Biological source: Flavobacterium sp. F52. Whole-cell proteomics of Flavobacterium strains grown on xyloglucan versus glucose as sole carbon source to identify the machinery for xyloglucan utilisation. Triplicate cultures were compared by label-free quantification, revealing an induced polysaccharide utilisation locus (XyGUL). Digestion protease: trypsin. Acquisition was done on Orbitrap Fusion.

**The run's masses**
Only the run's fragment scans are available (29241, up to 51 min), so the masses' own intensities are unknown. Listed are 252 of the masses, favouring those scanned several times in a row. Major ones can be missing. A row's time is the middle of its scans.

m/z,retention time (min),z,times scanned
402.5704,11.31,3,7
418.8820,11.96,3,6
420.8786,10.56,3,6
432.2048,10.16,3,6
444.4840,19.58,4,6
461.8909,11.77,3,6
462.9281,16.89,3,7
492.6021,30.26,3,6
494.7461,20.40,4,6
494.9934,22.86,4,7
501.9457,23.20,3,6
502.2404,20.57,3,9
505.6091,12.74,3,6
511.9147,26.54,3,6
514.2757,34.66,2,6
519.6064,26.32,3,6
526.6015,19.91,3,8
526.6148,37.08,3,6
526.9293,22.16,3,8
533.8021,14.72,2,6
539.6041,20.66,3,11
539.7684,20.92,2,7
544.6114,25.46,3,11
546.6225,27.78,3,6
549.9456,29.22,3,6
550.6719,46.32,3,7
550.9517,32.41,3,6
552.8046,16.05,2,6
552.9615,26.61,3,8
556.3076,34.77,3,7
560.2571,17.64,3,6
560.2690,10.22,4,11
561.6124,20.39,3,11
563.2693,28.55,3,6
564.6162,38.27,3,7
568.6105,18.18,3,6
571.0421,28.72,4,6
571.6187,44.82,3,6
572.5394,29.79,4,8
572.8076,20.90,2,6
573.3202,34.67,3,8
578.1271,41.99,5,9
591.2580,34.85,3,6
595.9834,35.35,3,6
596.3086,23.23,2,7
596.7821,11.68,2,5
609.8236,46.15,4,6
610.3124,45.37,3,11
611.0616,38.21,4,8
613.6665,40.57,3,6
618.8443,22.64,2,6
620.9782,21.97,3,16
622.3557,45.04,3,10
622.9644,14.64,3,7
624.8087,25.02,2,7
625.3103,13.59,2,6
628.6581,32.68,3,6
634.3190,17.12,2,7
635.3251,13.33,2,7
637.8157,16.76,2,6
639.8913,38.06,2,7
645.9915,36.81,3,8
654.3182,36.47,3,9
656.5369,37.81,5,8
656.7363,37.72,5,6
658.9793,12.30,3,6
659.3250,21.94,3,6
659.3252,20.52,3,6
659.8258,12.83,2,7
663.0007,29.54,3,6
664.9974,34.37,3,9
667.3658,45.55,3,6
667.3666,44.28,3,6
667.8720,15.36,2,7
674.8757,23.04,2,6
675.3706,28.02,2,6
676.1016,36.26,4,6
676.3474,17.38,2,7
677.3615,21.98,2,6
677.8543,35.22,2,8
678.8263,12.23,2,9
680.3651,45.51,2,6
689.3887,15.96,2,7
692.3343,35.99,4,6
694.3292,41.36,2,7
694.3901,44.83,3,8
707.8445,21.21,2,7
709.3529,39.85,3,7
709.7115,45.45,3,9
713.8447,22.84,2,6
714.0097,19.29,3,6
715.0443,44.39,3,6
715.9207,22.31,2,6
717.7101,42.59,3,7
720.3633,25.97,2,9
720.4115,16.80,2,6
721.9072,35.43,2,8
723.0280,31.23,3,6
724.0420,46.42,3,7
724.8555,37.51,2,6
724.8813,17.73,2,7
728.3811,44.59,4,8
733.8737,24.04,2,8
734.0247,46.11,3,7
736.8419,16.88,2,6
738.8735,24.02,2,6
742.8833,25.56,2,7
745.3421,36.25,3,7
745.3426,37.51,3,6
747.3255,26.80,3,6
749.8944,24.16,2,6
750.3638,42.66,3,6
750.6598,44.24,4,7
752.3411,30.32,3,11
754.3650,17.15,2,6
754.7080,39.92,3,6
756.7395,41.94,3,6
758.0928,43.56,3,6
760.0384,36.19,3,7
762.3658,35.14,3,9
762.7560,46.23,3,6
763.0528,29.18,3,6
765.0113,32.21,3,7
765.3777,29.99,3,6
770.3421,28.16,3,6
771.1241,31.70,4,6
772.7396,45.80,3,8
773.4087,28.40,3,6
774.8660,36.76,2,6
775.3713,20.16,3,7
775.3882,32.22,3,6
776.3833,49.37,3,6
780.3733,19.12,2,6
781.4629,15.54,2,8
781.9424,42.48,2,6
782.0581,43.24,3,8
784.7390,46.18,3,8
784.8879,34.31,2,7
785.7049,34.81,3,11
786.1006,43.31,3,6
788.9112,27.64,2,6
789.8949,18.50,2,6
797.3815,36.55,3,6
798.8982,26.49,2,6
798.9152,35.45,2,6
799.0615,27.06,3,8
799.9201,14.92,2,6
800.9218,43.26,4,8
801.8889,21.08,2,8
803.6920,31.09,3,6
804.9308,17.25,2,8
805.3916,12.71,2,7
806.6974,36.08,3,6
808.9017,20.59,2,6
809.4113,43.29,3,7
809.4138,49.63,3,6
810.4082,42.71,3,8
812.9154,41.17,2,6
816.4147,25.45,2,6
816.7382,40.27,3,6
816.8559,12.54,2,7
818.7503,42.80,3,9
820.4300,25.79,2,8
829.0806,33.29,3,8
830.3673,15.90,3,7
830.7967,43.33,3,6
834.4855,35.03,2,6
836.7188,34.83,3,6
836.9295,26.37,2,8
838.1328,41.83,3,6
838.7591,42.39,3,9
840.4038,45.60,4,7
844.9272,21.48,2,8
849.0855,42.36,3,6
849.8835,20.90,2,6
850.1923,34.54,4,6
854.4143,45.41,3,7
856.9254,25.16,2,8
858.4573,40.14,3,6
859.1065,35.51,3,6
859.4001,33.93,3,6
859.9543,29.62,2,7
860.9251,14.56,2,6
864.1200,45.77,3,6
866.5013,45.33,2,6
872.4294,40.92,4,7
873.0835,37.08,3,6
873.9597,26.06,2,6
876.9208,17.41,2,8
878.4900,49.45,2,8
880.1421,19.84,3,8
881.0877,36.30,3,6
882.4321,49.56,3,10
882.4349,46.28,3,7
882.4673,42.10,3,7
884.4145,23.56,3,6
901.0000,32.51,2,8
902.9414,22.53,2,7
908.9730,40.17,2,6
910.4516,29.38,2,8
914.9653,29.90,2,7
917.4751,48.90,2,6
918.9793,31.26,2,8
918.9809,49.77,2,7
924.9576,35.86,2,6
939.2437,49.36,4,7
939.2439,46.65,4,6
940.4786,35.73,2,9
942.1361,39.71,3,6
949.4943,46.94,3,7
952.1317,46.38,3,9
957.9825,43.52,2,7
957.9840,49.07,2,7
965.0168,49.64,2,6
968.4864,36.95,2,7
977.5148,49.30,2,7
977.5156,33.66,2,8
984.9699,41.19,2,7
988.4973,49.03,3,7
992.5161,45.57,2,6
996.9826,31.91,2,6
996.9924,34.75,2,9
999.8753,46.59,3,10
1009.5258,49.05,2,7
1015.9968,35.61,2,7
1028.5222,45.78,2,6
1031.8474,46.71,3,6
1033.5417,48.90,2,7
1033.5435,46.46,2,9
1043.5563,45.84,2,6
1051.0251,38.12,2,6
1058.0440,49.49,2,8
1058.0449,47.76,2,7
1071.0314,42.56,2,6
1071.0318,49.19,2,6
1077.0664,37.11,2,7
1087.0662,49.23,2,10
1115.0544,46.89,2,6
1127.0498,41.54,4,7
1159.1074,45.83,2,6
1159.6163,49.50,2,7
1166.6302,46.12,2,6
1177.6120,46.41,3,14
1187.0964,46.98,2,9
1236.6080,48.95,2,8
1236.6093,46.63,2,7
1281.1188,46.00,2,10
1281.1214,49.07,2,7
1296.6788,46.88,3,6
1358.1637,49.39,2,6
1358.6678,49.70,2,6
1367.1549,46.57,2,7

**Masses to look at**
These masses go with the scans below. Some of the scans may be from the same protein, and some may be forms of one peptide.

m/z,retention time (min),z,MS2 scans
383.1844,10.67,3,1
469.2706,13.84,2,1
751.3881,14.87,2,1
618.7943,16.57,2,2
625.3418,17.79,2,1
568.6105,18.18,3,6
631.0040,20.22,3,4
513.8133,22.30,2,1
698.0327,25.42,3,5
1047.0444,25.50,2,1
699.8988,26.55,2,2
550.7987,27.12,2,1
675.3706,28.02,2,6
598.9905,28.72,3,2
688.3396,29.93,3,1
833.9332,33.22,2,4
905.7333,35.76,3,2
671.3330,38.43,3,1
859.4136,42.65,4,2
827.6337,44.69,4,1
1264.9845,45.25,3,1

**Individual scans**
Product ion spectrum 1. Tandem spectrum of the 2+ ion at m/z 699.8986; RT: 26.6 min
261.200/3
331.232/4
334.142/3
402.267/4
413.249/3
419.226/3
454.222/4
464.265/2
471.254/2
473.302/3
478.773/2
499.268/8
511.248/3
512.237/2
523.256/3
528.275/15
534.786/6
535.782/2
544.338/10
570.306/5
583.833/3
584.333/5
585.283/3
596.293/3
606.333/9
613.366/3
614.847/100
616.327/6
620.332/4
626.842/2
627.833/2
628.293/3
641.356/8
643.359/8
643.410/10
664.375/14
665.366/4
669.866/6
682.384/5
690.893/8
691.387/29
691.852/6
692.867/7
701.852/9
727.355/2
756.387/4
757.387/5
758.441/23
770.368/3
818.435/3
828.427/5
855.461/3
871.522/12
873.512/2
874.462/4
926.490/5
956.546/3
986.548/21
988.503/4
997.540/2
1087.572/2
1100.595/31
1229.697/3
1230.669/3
Fragment annotation:
- 331.232: y3
- 402.267: y4
- 473.302: y5
- 544.338: y6
- 643.410: y7
- 758.441: y8
- 871.522: y9
- 986.548: y10
- 1100.595: y11
- 614.847: y12(2+)
- 664.375: y13(2+)
- 413.249: b4
- 528.275: b5
- 641.356: b6
- 756.387: b7
- 855.461: b8
- 926.490: b9
- 997.540: b10
- 499.268: b10(2+)
- 534.786: b11(2+)
- 570.306: b12(2+)
- 626.842: b13(2+)
- 606.333: y12-NH3(2+)
- 511.248: b5-NH3
- 419.226: b8-H2O(2+)
- 613.366: a6
- 690.893: parent-H2O(2+)
- 691.387: parent-NH3(2+)
- 471.254: int KNDI
Peptide matches:
1) AVKNDIDVAAAALK | 99%
From: 2-isopropylmalate synthase (SAMN02927916_2037, A0ABY0LNF0, Flavobacterium anhuiense)

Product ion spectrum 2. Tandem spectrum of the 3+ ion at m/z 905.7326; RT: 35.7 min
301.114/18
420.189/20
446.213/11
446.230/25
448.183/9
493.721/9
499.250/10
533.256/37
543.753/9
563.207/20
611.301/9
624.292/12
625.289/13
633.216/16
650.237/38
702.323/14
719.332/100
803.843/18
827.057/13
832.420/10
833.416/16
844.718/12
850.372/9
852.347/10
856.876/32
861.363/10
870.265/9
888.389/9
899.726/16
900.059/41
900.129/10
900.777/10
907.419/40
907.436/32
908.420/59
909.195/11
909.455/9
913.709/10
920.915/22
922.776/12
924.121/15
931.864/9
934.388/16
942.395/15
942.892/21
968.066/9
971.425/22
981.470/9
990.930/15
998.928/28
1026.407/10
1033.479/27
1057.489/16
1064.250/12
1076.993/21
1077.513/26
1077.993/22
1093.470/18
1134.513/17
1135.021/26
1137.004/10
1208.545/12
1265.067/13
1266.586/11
Fragment annotation:
- 446.230: y4
- 533.256: y5
- 719.332: y6
- 832.420: y7
- 856.876: y15(2+)
- 920.915: y16(2+)
- 1033.479: y18(2+)
- 1076.993: y19(2+)
- 1134.513: y20(2+)
- 1265.067: y22(2+)
- 301.114: b3
- 448.183: b4
- 563.207: b5
- 650.237: b6
- 624.292: b11(2+)
- 942.395: b17(2+)
- 998.928: b18(2+)
- 702.323: y6-NH3
- 1093.470: y9-NH3
- 633.216: b6-NH3
- 493.721: b9-NH3(2+)
- 852.347: b16-NH3(2+)
- 420.189: a4
- 899.726: parent-H2O(3+)
- 900.059: parent-NH3(3+)
- 942.892: b17(2+) M+1
- 1135.021: y20(2+) M+1
Peptide matches:
1) GENFDSPQKPFGGDEDYIWSPDSK | 99%
From: a variant or close relative of Peptidase S9 prolyl oligopeptidase (NU08_1634, A0A444W0T5, Flavobacterium anhuiense)

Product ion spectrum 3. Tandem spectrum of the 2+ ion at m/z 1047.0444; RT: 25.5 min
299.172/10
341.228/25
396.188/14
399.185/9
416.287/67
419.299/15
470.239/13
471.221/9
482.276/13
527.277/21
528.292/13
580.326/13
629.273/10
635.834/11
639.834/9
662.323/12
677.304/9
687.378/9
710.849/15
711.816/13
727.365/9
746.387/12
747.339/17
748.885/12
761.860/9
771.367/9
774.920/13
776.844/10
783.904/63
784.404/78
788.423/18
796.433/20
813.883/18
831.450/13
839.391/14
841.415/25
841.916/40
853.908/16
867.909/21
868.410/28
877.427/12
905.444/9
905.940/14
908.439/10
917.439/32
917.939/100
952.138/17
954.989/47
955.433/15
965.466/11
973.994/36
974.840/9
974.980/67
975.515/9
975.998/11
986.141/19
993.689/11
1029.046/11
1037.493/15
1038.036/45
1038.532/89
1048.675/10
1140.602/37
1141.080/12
Fragment annotation:
- 416.287: y4
- 796.433: y7
- 1140.602: y11
- 783.904: y15(2+)
- 841.415: y16(2+)
- 905.444: y18(2+)
- 954.989: y19(2+)
- 527.277: b6
- 839.391: b17(2+)
- 867.909: b18(2+)
- 917.439: b19(2+)
- 973.994: b20(2+)
- 868.410: y17-NH3(2+)
- 727.365: b8-H2O
- 908.439: b19-H2O(2+)
- 965.466: b20-NH3(2+)
- 1038.036: parent-H2O(2+)
- 1038.532: parent-NH3(2+)
- 784.404: y15(2+) M+1
- 841.916: y16(2+) M+1
- 905.940: y18(2+) M+1
Peptide matches:
1) AIVGAN[+0.9840]AFAHSSGIHQDGVIK | 99%
From: 2-isopropylmalate synthase (SAMN02927916_2037, A0ABY0LNF0, Flavobacterium anhuiense)

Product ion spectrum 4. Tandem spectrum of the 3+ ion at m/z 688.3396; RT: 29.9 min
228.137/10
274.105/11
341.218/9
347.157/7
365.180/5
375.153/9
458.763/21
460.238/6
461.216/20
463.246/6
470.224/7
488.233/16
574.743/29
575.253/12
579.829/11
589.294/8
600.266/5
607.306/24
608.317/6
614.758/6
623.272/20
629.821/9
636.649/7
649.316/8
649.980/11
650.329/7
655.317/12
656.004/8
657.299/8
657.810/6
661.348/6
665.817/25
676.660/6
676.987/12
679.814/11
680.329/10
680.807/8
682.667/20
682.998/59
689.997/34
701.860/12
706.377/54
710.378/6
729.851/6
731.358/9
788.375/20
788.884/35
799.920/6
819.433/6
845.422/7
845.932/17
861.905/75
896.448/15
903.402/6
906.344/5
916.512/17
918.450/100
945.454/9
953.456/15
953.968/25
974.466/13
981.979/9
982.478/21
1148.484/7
Fragment annotation:
- 461.216: y4
- 629.821: y11(2+)
- 680.329: y12(2+)
- 788.375: y14(2+)
- 861.905: y15(2+)
- 918.450: y16(2+)
- 982.478: y17(2+)
- 655.317: y17(3+)
- 228.137: b2
- 341.218: b3
- 682.667: parent-NH3(3+)
Peptide matches:
1) VQIFDTTLRDGEQVPGC[+57.0215]K | 90%
From: 2-isopropylmalate synthase (SAMN02927916_2037, A0ABY0LNF0, Flavobacterium anhuiense)

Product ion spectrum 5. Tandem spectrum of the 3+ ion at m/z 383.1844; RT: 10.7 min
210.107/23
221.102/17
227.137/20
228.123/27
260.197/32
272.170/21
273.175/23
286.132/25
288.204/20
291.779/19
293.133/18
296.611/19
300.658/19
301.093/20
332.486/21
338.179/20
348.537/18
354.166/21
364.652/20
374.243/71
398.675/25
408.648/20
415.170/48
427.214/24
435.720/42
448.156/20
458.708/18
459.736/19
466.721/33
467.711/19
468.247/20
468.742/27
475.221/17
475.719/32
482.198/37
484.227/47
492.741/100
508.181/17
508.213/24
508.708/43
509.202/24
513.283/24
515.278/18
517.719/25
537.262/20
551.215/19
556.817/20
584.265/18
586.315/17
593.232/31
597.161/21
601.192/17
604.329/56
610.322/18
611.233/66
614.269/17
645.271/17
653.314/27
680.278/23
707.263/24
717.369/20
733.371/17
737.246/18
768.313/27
Fragment annotation:
- 260.197: y2
- 374.243: y3
- 604.329: y5
- 733.371: y6
- 435.720: y7(2+)
- 492.741: y8(2+)
- 415.170: b3
- 645.271: b5
- 586.315: y5-H2O
- 427.214: y7-NH3(2+)
- 484.227: y8-NH3(2+)
- 482.198: int NHET
Peptide matches:
1) YNHETENLK | 99%

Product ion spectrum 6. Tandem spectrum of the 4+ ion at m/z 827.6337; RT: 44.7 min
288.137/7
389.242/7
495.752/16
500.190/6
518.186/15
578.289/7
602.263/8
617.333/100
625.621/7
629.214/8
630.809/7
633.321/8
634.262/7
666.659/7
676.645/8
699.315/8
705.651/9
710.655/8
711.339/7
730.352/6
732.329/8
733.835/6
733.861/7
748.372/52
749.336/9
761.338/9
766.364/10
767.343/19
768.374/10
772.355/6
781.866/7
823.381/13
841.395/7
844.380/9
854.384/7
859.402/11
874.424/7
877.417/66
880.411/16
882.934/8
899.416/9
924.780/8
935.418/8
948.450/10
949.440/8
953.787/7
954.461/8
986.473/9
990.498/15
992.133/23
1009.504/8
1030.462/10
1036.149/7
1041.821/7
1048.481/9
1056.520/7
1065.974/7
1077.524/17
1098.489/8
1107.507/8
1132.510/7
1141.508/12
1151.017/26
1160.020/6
Fragment annotation:
- 389.242: y3
- 617.333: y5
- 748.372: y6
- 877.417: y7
- 990.498: y8
- 495.752: y8(2+)
- 1077.524: y9
- 924.780: y24(3+)
- 953.787: y25(3+)
- 992.133: y26(3+)
- 844.380: b15(2+)
- 710.655: b19(3+)
- 730.352: y6-H2O
- 859.402: y7-H2O
- 518.186: b5-H2O
- 1151.017: b21-NH3(2+)
- 823.381: parent-NH3(4+)
Peptide matches:
1) EGFN[+0.9840]SEEASEVIHKEIEEATSLEMPMLEK | 75%
From: MotA/TolQ/ExbB proton channel (NU08_1499, A0A444VZX9, Flavobacterium anhuiense), if the peptide is right

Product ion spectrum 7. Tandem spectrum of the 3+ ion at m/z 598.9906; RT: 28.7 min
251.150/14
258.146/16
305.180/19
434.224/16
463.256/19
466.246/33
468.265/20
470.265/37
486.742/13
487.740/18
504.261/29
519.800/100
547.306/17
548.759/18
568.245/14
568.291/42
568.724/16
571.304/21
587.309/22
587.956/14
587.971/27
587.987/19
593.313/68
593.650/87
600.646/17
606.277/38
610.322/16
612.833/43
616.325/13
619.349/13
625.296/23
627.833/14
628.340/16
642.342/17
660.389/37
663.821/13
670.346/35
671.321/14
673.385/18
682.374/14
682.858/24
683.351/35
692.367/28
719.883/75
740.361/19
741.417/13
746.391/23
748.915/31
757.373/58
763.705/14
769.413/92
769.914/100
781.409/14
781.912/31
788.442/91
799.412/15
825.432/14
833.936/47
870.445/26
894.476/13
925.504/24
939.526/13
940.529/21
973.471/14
Fragment annotation:
- 305.180: y3
- 434.224: y4
- 547.306: y5
- 660.389: y6
- 788.442: y7
- 925.504: y8
- 463.256: y8(2+)
- 519.800: y9(2+)
- 612.833: y11(2+)
- 670.346: y12(2+)
- 719.883: y13(2+)
- 769.413: y14(2+)
- 833.936: y15(2+)
- 258.146: b2
- 571.304: b5
- 642.342: b6
- 757.373: b7
- 870.445: b8
- 504.261: b9(2+)
- 568.291: b10(2+)
- 781.409: b14(2+)
- 825.432: y15-NH3(2+)
- 616.325: b11-NH3(2+)
- 593.313: parent-NH3(3+)
- 251.150: int IH
- 593.650: parent-NH3(3+) M+1
- 769.914: y14(2+) M+1
Peptide matches:
1) KEVVDADIHQIIEASK | 99%
From: 2-isopropylmalate synthase (SAMN02927916_2037, A0ABY0LNF0, Flavobacterium anhuiense)

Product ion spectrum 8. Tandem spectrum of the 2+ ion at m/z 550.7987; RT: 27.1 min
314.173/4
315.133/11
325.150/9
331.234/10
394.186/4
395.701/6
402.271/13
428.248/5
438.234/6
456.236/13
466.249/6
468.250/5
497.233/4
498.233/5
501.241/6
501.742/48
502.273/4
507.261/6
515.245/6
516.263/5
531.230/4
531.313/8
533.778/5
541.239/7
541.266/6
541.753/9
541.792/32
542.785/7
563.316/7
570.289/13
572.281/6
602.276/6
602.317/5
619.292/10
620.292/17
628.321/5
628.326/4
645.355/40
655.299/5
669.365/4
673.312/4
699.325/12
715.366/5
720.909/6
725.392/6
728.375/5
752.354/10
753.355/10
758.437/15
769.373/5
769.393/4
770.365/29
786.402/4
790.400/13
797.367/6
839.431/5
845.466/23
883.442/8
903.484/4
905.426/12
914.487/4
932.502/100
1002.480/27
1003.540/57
Relative to scan 1, the neutral mass is about 298.20 Da lighter. Shared peaks include scan 1's y3, y4 and y8. Moved by the same mass: that scan's b10 to 699.325 (b7 here).
Fragment annotation:
- 331.234: y3
- 402.271: y4
- 758.437: y8
- 699.325: b7
- 770.365: b8
- 325.150: b3-H2O
- 752.354: b8-H2O
- 541.792: parent-H2O(2+)
Peptide matches:
1) NDIDVAAAALK | 90%
From: 2-isopropylmalate synthase (SAMN02927916_2037, A0ABY0LNF0, Flavobacterium anhuiense)

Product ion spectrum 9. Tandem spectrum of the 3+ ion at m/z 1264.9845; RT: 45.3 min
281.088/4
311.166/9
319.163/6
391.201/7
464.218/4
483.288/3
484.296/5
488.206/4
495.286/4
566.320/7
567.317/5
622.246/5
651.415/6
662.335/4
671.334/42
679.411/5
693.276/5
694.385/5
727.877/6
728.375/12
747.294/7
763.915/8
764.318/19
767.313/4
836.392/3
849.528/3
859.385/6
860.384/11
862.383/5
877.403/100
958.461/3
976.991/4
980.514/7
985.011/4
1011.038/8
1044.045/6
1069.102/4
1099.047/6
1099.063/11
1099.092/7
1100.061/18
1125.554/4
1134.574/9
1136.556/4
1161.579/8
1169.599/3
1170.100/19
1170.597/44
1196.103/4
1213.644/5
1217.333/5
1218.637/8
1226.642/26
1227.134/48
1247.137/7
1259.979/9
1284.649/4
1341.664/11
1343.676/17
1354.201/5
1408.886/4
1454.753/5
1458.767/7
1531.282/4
Fragment annotation: no ion series assigned
Peptide matches: none found

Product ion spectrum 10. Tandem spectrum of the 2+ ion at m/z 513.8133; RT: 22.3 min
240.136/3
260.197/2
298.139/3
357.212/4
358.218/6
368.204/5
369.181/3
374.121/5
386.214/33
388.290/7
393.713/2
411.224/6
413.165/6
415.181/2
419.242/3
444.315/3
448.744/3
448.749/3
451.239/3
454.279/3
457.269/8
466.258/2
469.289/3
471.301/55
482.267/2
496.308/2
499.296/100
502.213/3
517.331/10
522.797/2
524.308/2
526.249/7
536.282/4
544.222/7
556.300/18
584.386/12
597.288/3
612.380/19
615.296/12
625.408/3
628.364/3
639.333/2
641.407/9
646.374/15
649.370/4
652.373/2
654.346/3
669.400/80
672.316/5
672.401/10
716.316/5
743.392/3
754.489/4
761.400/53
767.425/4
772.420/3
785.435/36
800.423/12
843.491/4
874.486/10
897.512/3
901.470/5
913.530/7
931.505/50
Fragment annotation:
- 260.197: y2
- 444.315: y4
- 785.435: y7
- 913.530: y8
- 457.269: y8(2+)
- 357.212: b3
- 654.346: b6
- 767.425: b7
Peptide matches:
1) IKDPEALLK | 90%

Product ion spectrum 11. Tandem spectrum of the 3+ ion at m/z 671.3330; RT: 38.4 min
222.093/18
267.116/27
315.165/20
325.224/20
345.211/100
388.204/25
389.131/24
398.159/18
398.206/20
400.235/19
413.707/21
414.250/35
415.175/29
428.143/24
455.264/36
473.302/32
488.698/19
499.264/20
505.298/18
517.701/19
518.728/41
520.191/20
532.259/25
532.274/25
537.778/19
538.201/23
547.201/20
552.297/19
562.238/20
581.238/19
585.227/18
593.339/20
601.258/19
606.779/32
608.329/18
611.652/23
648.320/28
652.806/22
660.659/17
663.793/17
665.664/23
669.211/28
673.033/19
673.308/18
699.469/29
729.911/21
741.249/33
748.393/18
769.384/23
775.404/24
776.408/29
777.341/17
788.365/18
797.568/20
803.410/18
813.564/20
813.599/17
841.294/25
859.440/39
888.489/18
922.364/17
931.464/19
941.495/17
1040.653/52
Fragment annotation:
- 345.211: y3
- 473.302: y4
- 699.469: y6
- 1040.653: y9
- 729.911: y13(2+)
- 859.440: y16(2+)
- 669.211: b6
- 267.116: a2
- 665.664: parent-NH3(3+)
- 455.264: int PMII
Peptide matches:
1) MYGDSDAMTPMIILKPTK | 90%

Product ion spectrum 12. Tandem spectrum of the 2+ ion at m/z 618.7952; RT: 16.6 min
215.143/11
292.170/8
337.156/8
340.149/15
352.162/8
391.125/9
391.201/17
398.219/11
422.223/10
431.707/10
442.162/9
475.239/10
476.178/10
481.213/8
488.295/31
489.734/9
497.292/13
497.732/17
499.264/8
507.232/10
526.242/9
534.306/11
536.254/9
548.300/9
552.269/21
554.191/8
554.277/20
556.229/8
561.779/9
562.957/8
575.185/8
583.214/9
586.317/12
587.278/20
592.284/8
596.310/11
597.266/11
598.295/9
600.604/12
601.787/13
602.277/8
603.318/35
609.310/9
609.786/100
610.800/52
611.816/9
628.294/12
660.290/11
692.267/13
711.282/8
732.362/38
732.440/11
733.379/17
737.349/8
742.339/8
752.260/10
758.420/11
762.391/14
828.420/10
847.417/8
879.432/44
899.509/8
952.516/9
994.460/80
Fragment annotation:
- 488.295: y4
- 603.318: y5
- 732.362: y6
- 879.432: y7
- 994.460: y8
- 497.732: y8(2+)
- 554.277: y9(2+)
- 431.707: y7-NH3(2+)
- 340.149: b3-H2O
- 215.143: a2
- 609.786: parent-H2O(2+)
Peptide matches:
1) EIDFEDQGRK | 99%

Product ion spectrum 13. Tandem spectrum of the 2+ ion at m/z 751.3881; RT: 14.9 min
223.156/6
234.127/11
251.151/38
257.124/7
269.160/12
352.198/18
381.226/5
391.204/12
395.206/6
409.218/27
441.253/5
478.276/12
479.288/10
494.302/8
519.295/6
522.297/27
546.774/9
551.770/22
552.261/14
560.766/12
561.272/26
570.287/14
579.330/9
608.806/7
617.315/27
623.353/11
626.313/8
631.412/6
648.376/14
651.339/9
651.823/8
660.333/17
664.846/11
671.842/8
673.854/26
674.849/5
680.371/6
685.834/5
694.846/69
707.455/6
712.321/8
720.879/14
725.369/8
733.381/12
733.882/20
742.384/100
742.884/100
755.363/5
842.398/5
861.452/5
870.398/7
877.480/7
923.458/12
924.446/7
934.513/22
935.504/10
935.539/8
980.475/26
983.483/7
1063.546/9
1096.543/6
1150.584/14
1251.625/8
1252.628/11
Fragment annotation:
- 269.160: y2
- 519.295: y4
- 923.458: y8
- 980.475: y9
- 1150.584: y11
- 1251.625: y12
- 626.313: y12(2+)
- 694.846: y13(2+)
- 251.151: b2
- 352.198: b3
- 409.218: b4
- 522.297: b5
- 579.330: b6
- 680.371: b7
- 983.483: b10
- 560.766: b11(2+)
- 617.315: b12(2+)
- 673.854: b13(2+)
- 685.834: y13-H2O(2+)
- 391.204: b4-H2O
- 551.770: b11-H2O(2+)
- 664.846: b13-H2O(2+)
- 223.156: a2
- 381.226: a4
- 742.384: parent-H2O(2+)
- 742.884: parent-NH3(2+)
- 1252.628: y12 M+1
Peptide matches:
1) IHTGIGTSESHILH | 99%
From: 2-isopropylmalate synthase (SAMN02927916_2037, A0ABY0LNF0, Flavobacterium anhuiense)

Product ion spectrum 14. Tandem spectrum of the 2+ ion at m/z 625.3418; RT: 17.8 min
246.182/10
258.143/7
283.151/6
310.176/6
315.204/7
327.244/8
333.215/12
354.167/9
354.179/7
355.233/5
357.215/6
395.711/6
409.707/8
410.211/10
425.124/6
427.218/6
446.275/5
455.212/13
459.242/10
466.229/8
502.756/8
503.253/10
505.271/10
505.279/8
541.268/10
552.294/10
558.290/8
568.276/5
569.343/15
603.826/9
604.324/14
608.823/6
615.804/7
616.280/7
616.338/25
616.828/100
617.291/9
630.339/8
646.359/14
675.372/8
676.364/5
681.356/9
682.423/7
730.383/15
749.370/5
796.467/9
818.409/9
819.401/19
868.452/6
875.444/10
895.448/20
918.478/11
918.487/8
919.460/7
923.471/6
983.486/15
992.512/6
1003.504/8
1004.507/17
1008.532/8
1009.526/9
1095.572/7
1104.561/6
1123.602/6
Fragment annotation:
- 246.182: y2
- 604.324: y5
- 675.372: y6
- 895.448: y8
- 1008.532: y9
- 1095.572: y10
- 355.233: b3
- 646.359: b6
- 1004.507: b9
- 502.756: b9(2+)
- 552.294: b10(2+)
- 357.215: y3-H2O
- 558.290: b5-NH3
- 730.383: b7-NH3
- 327.244: a3
- 616.338: parent-H2O(2+)
- 616.828: parent-NH3(2+)
- 258.143: int SLG
- 1009.526: y9 M+1
Peptide matches:
1) [+26.0157]-KSLGYATQEVK | 85%
From: TonB-linked outer membrane protein, SusC/RagA family (SAMN02927916_3564, A0ABY0M307, Flavobacterium anhuiense)

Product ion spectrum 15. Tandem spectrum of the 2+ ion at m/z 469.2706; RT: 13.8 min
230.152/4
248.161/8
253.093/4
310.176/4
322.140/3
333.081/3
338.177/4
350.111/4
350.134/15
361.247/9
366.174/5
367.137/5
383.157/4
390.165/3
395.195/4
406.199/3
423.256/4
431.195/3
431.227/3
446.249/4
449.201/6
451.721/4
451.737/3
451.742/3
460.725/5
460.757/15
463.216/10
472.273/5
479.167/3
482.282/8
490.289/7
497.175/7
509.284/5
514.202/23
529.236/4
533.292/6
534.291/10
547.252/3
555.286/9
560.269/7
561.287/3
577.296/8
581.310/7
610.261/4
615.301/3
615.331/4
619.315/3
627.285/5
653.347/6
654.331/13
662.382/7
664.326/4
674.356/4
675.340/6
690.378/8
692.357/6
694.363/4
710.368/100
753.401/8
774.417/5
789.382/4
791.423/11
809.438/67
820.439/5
Fragment annotation:
- 248.161: y2
- 361.247: y3
- 490.289: y4
- 653.347: y5
- 710.368: y6
- 809.438: y7
- 577.296: b5
- 690.378: b6
- 791.423: b7
- 230.152: y2-H2O
- 472.273: y4-H2O
- 692.357: y6-H2O
- 431.227: b4-NH3
- 560.269: b5-NH3
- 774.417: b7-NH3
- 662.382: a6
- 460.757: parent-NH3(2+)
- 350.134: int GYE
- 406.199: int YEL
- 449.201: int VGYE
- 463.216: int GYEL
Peptide matches:
1) KVGYELTK | 99%
From: 2-isopropylmalate synthase (SAMN02927916_2037, A0ABY0LNF0, Flavobacterium anhuiense)
Likely co-fragmented peptide: FNHDIYK, 2+, precursor 468.73. Ions: y2 310.176, y3 423.256, b4 514.202, b5 627.285, y5 675.340, y6 789.382

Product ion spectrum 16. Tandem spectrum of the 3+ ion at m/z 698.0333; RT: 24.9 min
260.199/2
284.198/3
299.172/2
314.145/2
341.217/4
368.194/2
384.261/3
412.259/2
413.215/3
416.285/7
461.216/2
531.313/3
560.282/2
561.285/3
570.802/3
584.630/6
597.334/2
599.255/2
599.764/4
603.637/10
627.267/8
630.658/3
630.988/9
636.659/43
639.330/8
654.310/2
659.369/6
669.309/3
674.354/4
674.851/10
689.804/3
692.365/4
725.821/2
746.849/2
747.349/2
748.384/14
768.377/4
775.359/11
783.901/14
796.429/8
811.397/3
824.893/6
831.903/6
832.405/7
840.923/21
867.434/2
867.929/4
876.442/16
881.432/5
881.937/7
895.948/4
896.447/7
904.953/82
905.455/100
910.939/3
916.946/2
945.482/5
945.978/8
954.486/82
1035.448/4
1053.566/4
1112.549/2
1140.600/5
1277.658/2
Relative to scan 3, this peptide measures about 1.00 Da lighter. Shared peaks include scan 3's y4, y7, y11 and y15(2+). Shifted by that mass, divided by the ion's charge: scan 3's b19(2+) to 916.946, y16(2+) to 840.923, y18(2+) to 904.953, y19(2+) to 954.486.
Fragment annotation:
- 260.199: y2
- 416.285: y4
- 531.313: y5
- 659.369: y6
- 796.429: y7
- 1053.566: y10
- 1140.600: y11
- 570.802: y11(2+)
- 1277.658: y12
- 639.330: y12(2+)
- 674.851: y13(2+)
- 748.384: y14(2+)
- 783.901: y15(2+)
- 840.923: y16(2+)
- 876.442: y17(2+)
- 904.953: y18(2+)
- 603.637: y18(3+)
- 954.486: y19(2+)
- 636.659: y19(3+)
- 674.354: y20(3+)
- 284.198: b3
- 341.217: b4
- 412.259: b5
- 597.334: b7
- 916.946: b19(2+)
- 832.405: y16-NH3(2+)
- 867.929: y17-NH3(2+)
- 895.948: y18-H2O(2+)
- 896.447: y18-NH3(2+)
- 945.482: y19-H2O(2+)
- 945.978: y19-NH3(2+)
- 384.261: a5
- 692.365: parent-NH3(3+)
- 314.145: int GANA
- 905.455: y18(2+) M+1
Peptide matches:
1) AIVGANAFAHSSGIHQDGVIK | 99%
From: 2-isopropylmalate synthase (SAMN02927916_2037, A0ABY0LNF0, Flavobacterium anhuiense)

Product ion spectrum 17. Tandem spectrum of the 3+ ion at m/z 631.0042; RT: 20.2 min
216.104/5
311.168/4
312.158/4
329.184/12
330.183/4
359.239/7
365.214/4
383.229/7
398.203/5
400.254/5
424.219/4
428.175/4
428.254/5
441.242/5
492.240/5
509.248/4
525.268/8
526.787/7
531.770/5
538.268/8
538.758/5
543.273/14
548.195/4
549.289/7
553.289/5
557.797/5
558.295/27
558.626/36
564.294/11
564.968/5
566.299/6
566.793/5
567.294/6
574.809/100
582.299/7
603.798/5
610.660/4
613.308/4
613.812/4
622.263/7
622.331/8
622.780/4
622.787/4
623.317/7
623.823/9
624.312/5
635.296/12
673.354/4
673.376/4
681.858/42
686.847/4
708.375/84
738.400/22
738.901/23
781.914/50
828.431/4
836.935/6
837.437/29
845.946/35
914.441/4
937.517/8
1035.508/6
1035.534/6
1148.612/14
Fragment annotation:
- 359.239: y3
- 708.375: y6
- 937.517: y8
- 1148.612: y10
- 574.809: y10(2+)
- 681.858: y12(2+)
- 738.400: y13(2+)
- 781.914: y14(2+)
- 845.946: y15(2+)
- 329.184: b3
- 566.299: y10-NH3(2+)
- 623.317: y11-H2O(2+)
- 836.935: y15-H2O(2+)
- 837.437: y15-NH3(2+)
- 311.168: b3-H2O
- 312.158: b3-NH3
- 398.203: b4-H2O
- 428.175: int DPNT
- 441.242: int PNTK
- 623.823: y11-H2O(2+) M+1
- 738.901: y13(2+) M+1
Peptide matches:
1) TVQSLVDPNTKPHDLAR | 99%
From: 3,4-dihydroxy-2-butanone 4-phosphate synthase (ribB, A0ABY0LL99, Flavobacterium anhuiense)

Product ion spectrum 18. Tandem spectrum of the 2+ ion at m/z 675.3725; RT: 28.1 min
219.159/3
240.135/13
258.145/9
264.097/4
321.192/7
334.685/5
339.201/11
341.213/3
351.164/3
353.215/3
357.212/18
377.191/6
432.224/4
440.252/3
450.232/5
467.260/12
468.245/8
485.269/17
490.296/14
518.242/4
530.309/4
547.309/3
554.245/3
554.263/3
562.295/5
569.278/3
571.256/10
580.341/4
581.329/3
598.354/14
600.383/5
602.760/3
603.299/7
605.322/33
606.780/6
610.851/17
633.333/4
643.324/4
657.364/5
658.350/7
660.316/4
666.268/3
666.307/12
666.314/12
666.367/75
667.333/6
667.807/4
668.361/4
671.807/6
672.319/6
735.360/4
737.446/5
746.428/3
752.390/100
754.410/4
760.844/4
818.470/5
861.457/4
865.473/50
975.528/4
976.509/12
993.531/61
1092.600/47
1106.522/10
Fragment annotation:
- 490.296: y4
- 605.322: y5
- 752.390: y6
- 865.473: y7
- 993.531: y8
- 1092.600: y9
- 610.851: y10(2+)
- 258.145: b2
- 357.212: b3
- 485.269: b4
- 598.354: b5
- 735.360: y6-NH3
- 975.528: y8-H2O
- 976.509: y8-NH3
- 240.135: b2-H2O
- 339.201: b3-H2O
- 467.260: b4-H2O
- 468.245: b4-NH3
- 580.341: b5-H2O
- 581.329: b5-NH3
- 666.367: parent-H2O(2+)
Peptide matches:
1) EKVQIFDTTLR | 99%
From: 2-isopropylmalate synthase (SAMN02927916_2037, A0ABY0LNF0, Flavobacterium anhuiense)

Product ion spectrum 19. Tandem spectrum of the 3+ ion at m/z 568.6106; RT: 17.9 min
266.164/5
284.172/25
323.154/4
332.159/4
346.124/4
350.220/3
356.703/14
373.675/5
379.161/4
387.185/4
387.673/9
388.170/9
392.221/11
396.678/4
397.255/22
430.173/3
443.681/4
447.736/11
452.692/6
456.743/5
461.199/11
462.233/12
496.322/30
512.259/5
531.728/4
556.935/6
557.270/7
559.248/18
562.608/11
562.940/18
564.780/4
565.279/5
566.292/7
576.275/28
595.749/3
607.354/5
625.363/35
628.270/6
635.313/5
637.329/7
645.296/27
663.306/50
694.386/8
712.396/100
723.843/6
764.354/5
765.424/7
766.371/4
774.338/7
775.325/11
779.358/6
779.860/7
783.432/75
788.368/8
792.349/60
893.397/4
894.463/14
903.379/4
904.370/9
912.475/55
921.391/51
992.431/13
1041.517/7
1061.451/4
Fragment annotation:
- 284.172: y2
- 397.255: y3
- 496.322: y4
- 625.363: y5
- 712.396: y6
- 356.703: y6(2+)
- 783.432: y7
- 392.221: y7(2+)
- 912.475: y8
- 456.743: y8(2+)
- 1041.517: y9
- 564.780: y10(2+)
- 723.843: y13(2+)
- 788.368: y14(2+)
- 462.233: b4
- 576.275: b5
- 663.306: b6
- 332.159: b6(2+)
- 792.349: b7
- 396.678: b7(2+)
- 921.391: b8
- 461.199: b8(2+)
- 992.431: b9
- 779.358: b14(2+)
- 607.354: y5-H2O
- 694.386: y6-H2O
- 765.424: y7-H2O
- 894.463: y8-H2O
- 447.736: y8-H2O(2+)
- 512.259: y9-H2O(2+)
- 559.248: b5-NH3
- 645.296: b6-H2O
- 323.154: b6-H2O(2+)
- 774.338: b7-H2O
- 775.325: b7-NH3
- 387.673: b7-H2O(2+)
- 903.379: b8-H2O
- 904.370: b8-NH3
- 1061.451: b10-H2O
- 595.749: b11-H2O(2+)
- 635.313: a6
- 764.354: a7
- 893.397: a8
- 562.608: parent-H2O(3+)
- 562.940: parent-NH3(3+)
- 346.124: int SEE
- 350.220: int VIH
- 387.185: int ASEV
- 565.279: y10(2+) M+1
- 779.860: b14(2+) M+1
Peptide matches:
1) KEGFNSEEASEVIHK | 99%
From: MotA/TolQ/ExbB proton channel (NU08_1499, A0A444VZX9, Flavobacterium anhuiense)

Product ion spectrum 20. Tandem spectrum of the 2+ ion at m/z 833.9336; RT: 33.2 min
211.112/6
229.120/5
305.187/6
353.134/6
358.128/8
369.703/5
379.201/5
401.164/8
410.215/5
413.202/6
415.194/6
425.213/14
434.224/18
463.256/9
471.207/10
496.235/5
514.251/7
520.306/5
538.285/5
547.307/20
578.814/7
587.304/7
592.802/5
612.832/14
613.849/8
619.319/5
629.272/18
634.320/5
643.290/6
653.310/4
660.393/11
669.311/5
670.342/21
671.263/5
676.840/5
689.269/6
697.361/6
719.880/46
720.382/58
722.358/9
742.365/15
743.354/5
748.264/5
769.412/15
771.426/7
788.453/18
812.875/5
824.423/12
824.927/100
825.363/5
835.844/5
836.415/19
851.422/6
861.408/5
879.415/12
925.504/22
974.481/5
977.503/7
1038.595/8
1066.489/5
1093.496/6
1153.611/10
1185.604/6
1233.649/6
Compared with scan 7, this peptide measures about 128.10 Da lighter. Recurring here: that scan's y6, y7, y8, y8(2+), y11(2+), y12(2+), y13(2+) and y14(2+). Moved by the same mass: scan 7's b6 to 514.251 (b5 here), b7 to 629.272 (b6 here), b8 to 742.365 (b7 here).
Fragment annotation:
- 305.187: y3
- 434.224: y4
- 547.307: y5
- 660.393: y6
- 788.453: y7
- 925.504: y8
- 463.256: y8(2+)
- 1038.595: y9
- 1153.611: y10
- 612.832: y11(2+)
- 670.342: y12(2+)
- 719.880: y13(2+)
- 769.412: y14(2+)
- 229.120: b2
- 514.251: b5
- 629.272: b6
- 742.365: b7
- 879.415: b8
- 1233.649: b11
- 771.426: y7-NH3
- 211.112: b2-H2O
- 496.235: b5-H2O
- 861.408: b8-H2O
- 851.422: a8
- 824.927: parent-H2O(2+)
- 401.164: int VDAD
- 720.382: y13(2+) M+1
Peptide matches:
1) EVVDADIHQIIEASK | 99%
From: 2-isopropylmalate synthase (SAMN02927916_2037, A0ABY0LNF0, Flavobacterium anhuiense)

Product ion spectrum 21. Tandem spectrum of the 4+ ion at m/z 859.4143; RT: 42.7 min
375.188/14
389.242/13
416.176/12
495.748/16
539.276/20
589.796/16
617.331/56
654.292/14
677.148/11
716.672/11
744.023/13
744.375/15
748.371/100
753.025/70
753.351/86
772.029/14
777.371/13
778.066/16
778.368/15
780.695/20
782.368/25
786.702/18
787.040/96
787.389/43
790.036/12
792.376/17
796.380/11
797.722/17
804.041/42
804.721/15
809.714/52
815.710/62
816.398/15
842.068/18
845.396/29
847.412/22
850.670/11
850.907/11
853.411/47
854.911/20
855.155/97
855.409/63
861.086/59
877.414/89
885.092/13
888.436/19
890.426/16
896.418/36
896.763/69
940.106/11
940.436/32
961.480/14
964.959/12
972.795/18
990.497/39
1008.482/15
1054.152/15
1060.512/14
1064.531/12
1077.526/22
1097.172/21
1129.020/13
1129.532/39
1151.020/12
Fragment annotation:
- 389.242: y3
- 617.331: y5
- 748.371: y6
- 877.414: y7
- 990.497: y8
- 495.748: y8(2+)
- 1077.526: y9
- 539.276: y9(2+)
- 589.796: y10(2+)
- 1064.531: y18(2+)
- 654.292: b12(2+)
- 1129.020: b20(2+)
- 753.025: b20(3+)
- 786.702: b21(3+)
- 815.710: b22(3+)
- 853.411: b23(3+)
- 896.418: b24(3+)
- 940.106: b25(3+)
- 1060.512: y9-NH3
- 854.911: parent-H2O(4+)
- 855.155: parent-NH3(4+)
- 855.409: parent-NH3(4+) M+1
- 940.436: b25(3+) M+1
Peptide matches:
1) KEGFNSEEASEVIHKEIEEATSLEMPMLEK | 90%
From: MotA/TolQ/ExbB proton channel (NU08_1499, A0A444VZX9, Flavobacterium anhuiense)

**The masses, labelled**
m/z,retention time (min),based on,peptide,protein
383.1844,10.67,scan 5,YNHETENLK,-
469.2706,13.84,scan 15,KVGYELTK,2-isopropylmalate synthase (A0ABY0LNF0)
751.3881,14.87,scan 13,IHTGIGTSESHILH,2-isopropylmalate synthase (A0ABY0LNF0)
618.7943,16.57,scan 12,EIDFEDQGRK,-
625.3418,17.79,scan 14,[+26.0157]-KSLGYATQEVK,"TonB-linked outer membrane protein, SusC/RagA family (A0ABY0M307)"
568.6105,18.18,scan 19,KEGFNSEEASEVIHK,MotA/TolQ/ExbB proton channel (A0A444VZX9)
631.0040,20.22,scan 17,TVQSLVDPNTKPHDLAR,ribB
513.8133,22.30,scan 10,IKDPEALLK,-
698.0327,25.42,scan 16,AIVGANAFAHSSGIHQDGVIK,2-isopropylmalate synthase (A0ABY0LNF0)
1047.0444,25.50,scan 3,AIVGAN[+0.9840]AFAHSSGIHQDGVIK,2-isopropylmalate synthase (A0ABY0LNF0)
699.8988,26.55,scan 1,AVKNDIDVAAAALK,2-isopropylmalate synthase (A0ABY0LNF0)
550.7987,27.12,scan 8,NDIDVAAAALK,2-isopropylmalate synthase (A0ABY0LNF0)
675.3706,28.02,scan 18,EKVQIFDTTLR,2-isopropylmalate synthase (A0ABY0LNF0)
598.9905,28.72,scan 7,KEVVDADIHQIIEASK,2-isopropylmalate synthase (A0ABY0LNF0)
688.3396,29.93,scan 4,VQIFDTTLRDGEQVPGC[+57.0215]K,2-isopropylmalate synthase (A0ABY0LNF0)
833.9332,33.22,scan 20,EVVDADIHQIIEASK,2-isopropylmalate synthase (A0ABY0LNF0)
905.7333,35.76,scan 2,GENFDSPQKPFGGDEDYIWSPDSK,a variant or close relative of Peptidase S9 prolyl oligopeptidase (A0A444W0T5)
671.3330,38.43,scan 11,MYGDSDAMTPMIILKPTK,-
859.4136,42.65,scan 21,KEGFNSEEASEVIHKEIEEATSLEMPMLEK,MotA/TolQ/ExbB proton channel (A0A444VZX9)
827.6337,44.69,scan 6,EGFN[+0.9840]SEEASEVIHKEIEEATSLEMPMLEK (uncertain),"MotA/TolQ/ExbB proton channel (A0A444VZX9), if the peptide is right"
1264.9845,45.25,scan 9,no label,-

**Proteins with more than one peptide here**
- Scans 1, 3, 4, 7, 8, 13, 15, 16, 18 and 20: 9 peptides of 2-isopropylmalate synthase (SAMN02927916_2037, A0ABY0LNF0, Flavobacterium anhuiense). These scans cover residues 4-23, 77-90, 97-110, 286-306, 343-350 and 368-383 of its 391 residues.
- Scans 19 and 21: 2 peptides of MotA/TolQ/ExbB proton channel (NU08_1499, A0A444VZX9, Flavobacterium anhuiense). These scans cover residues 144-173 of its 274 residues. Scan 6 may belong here too.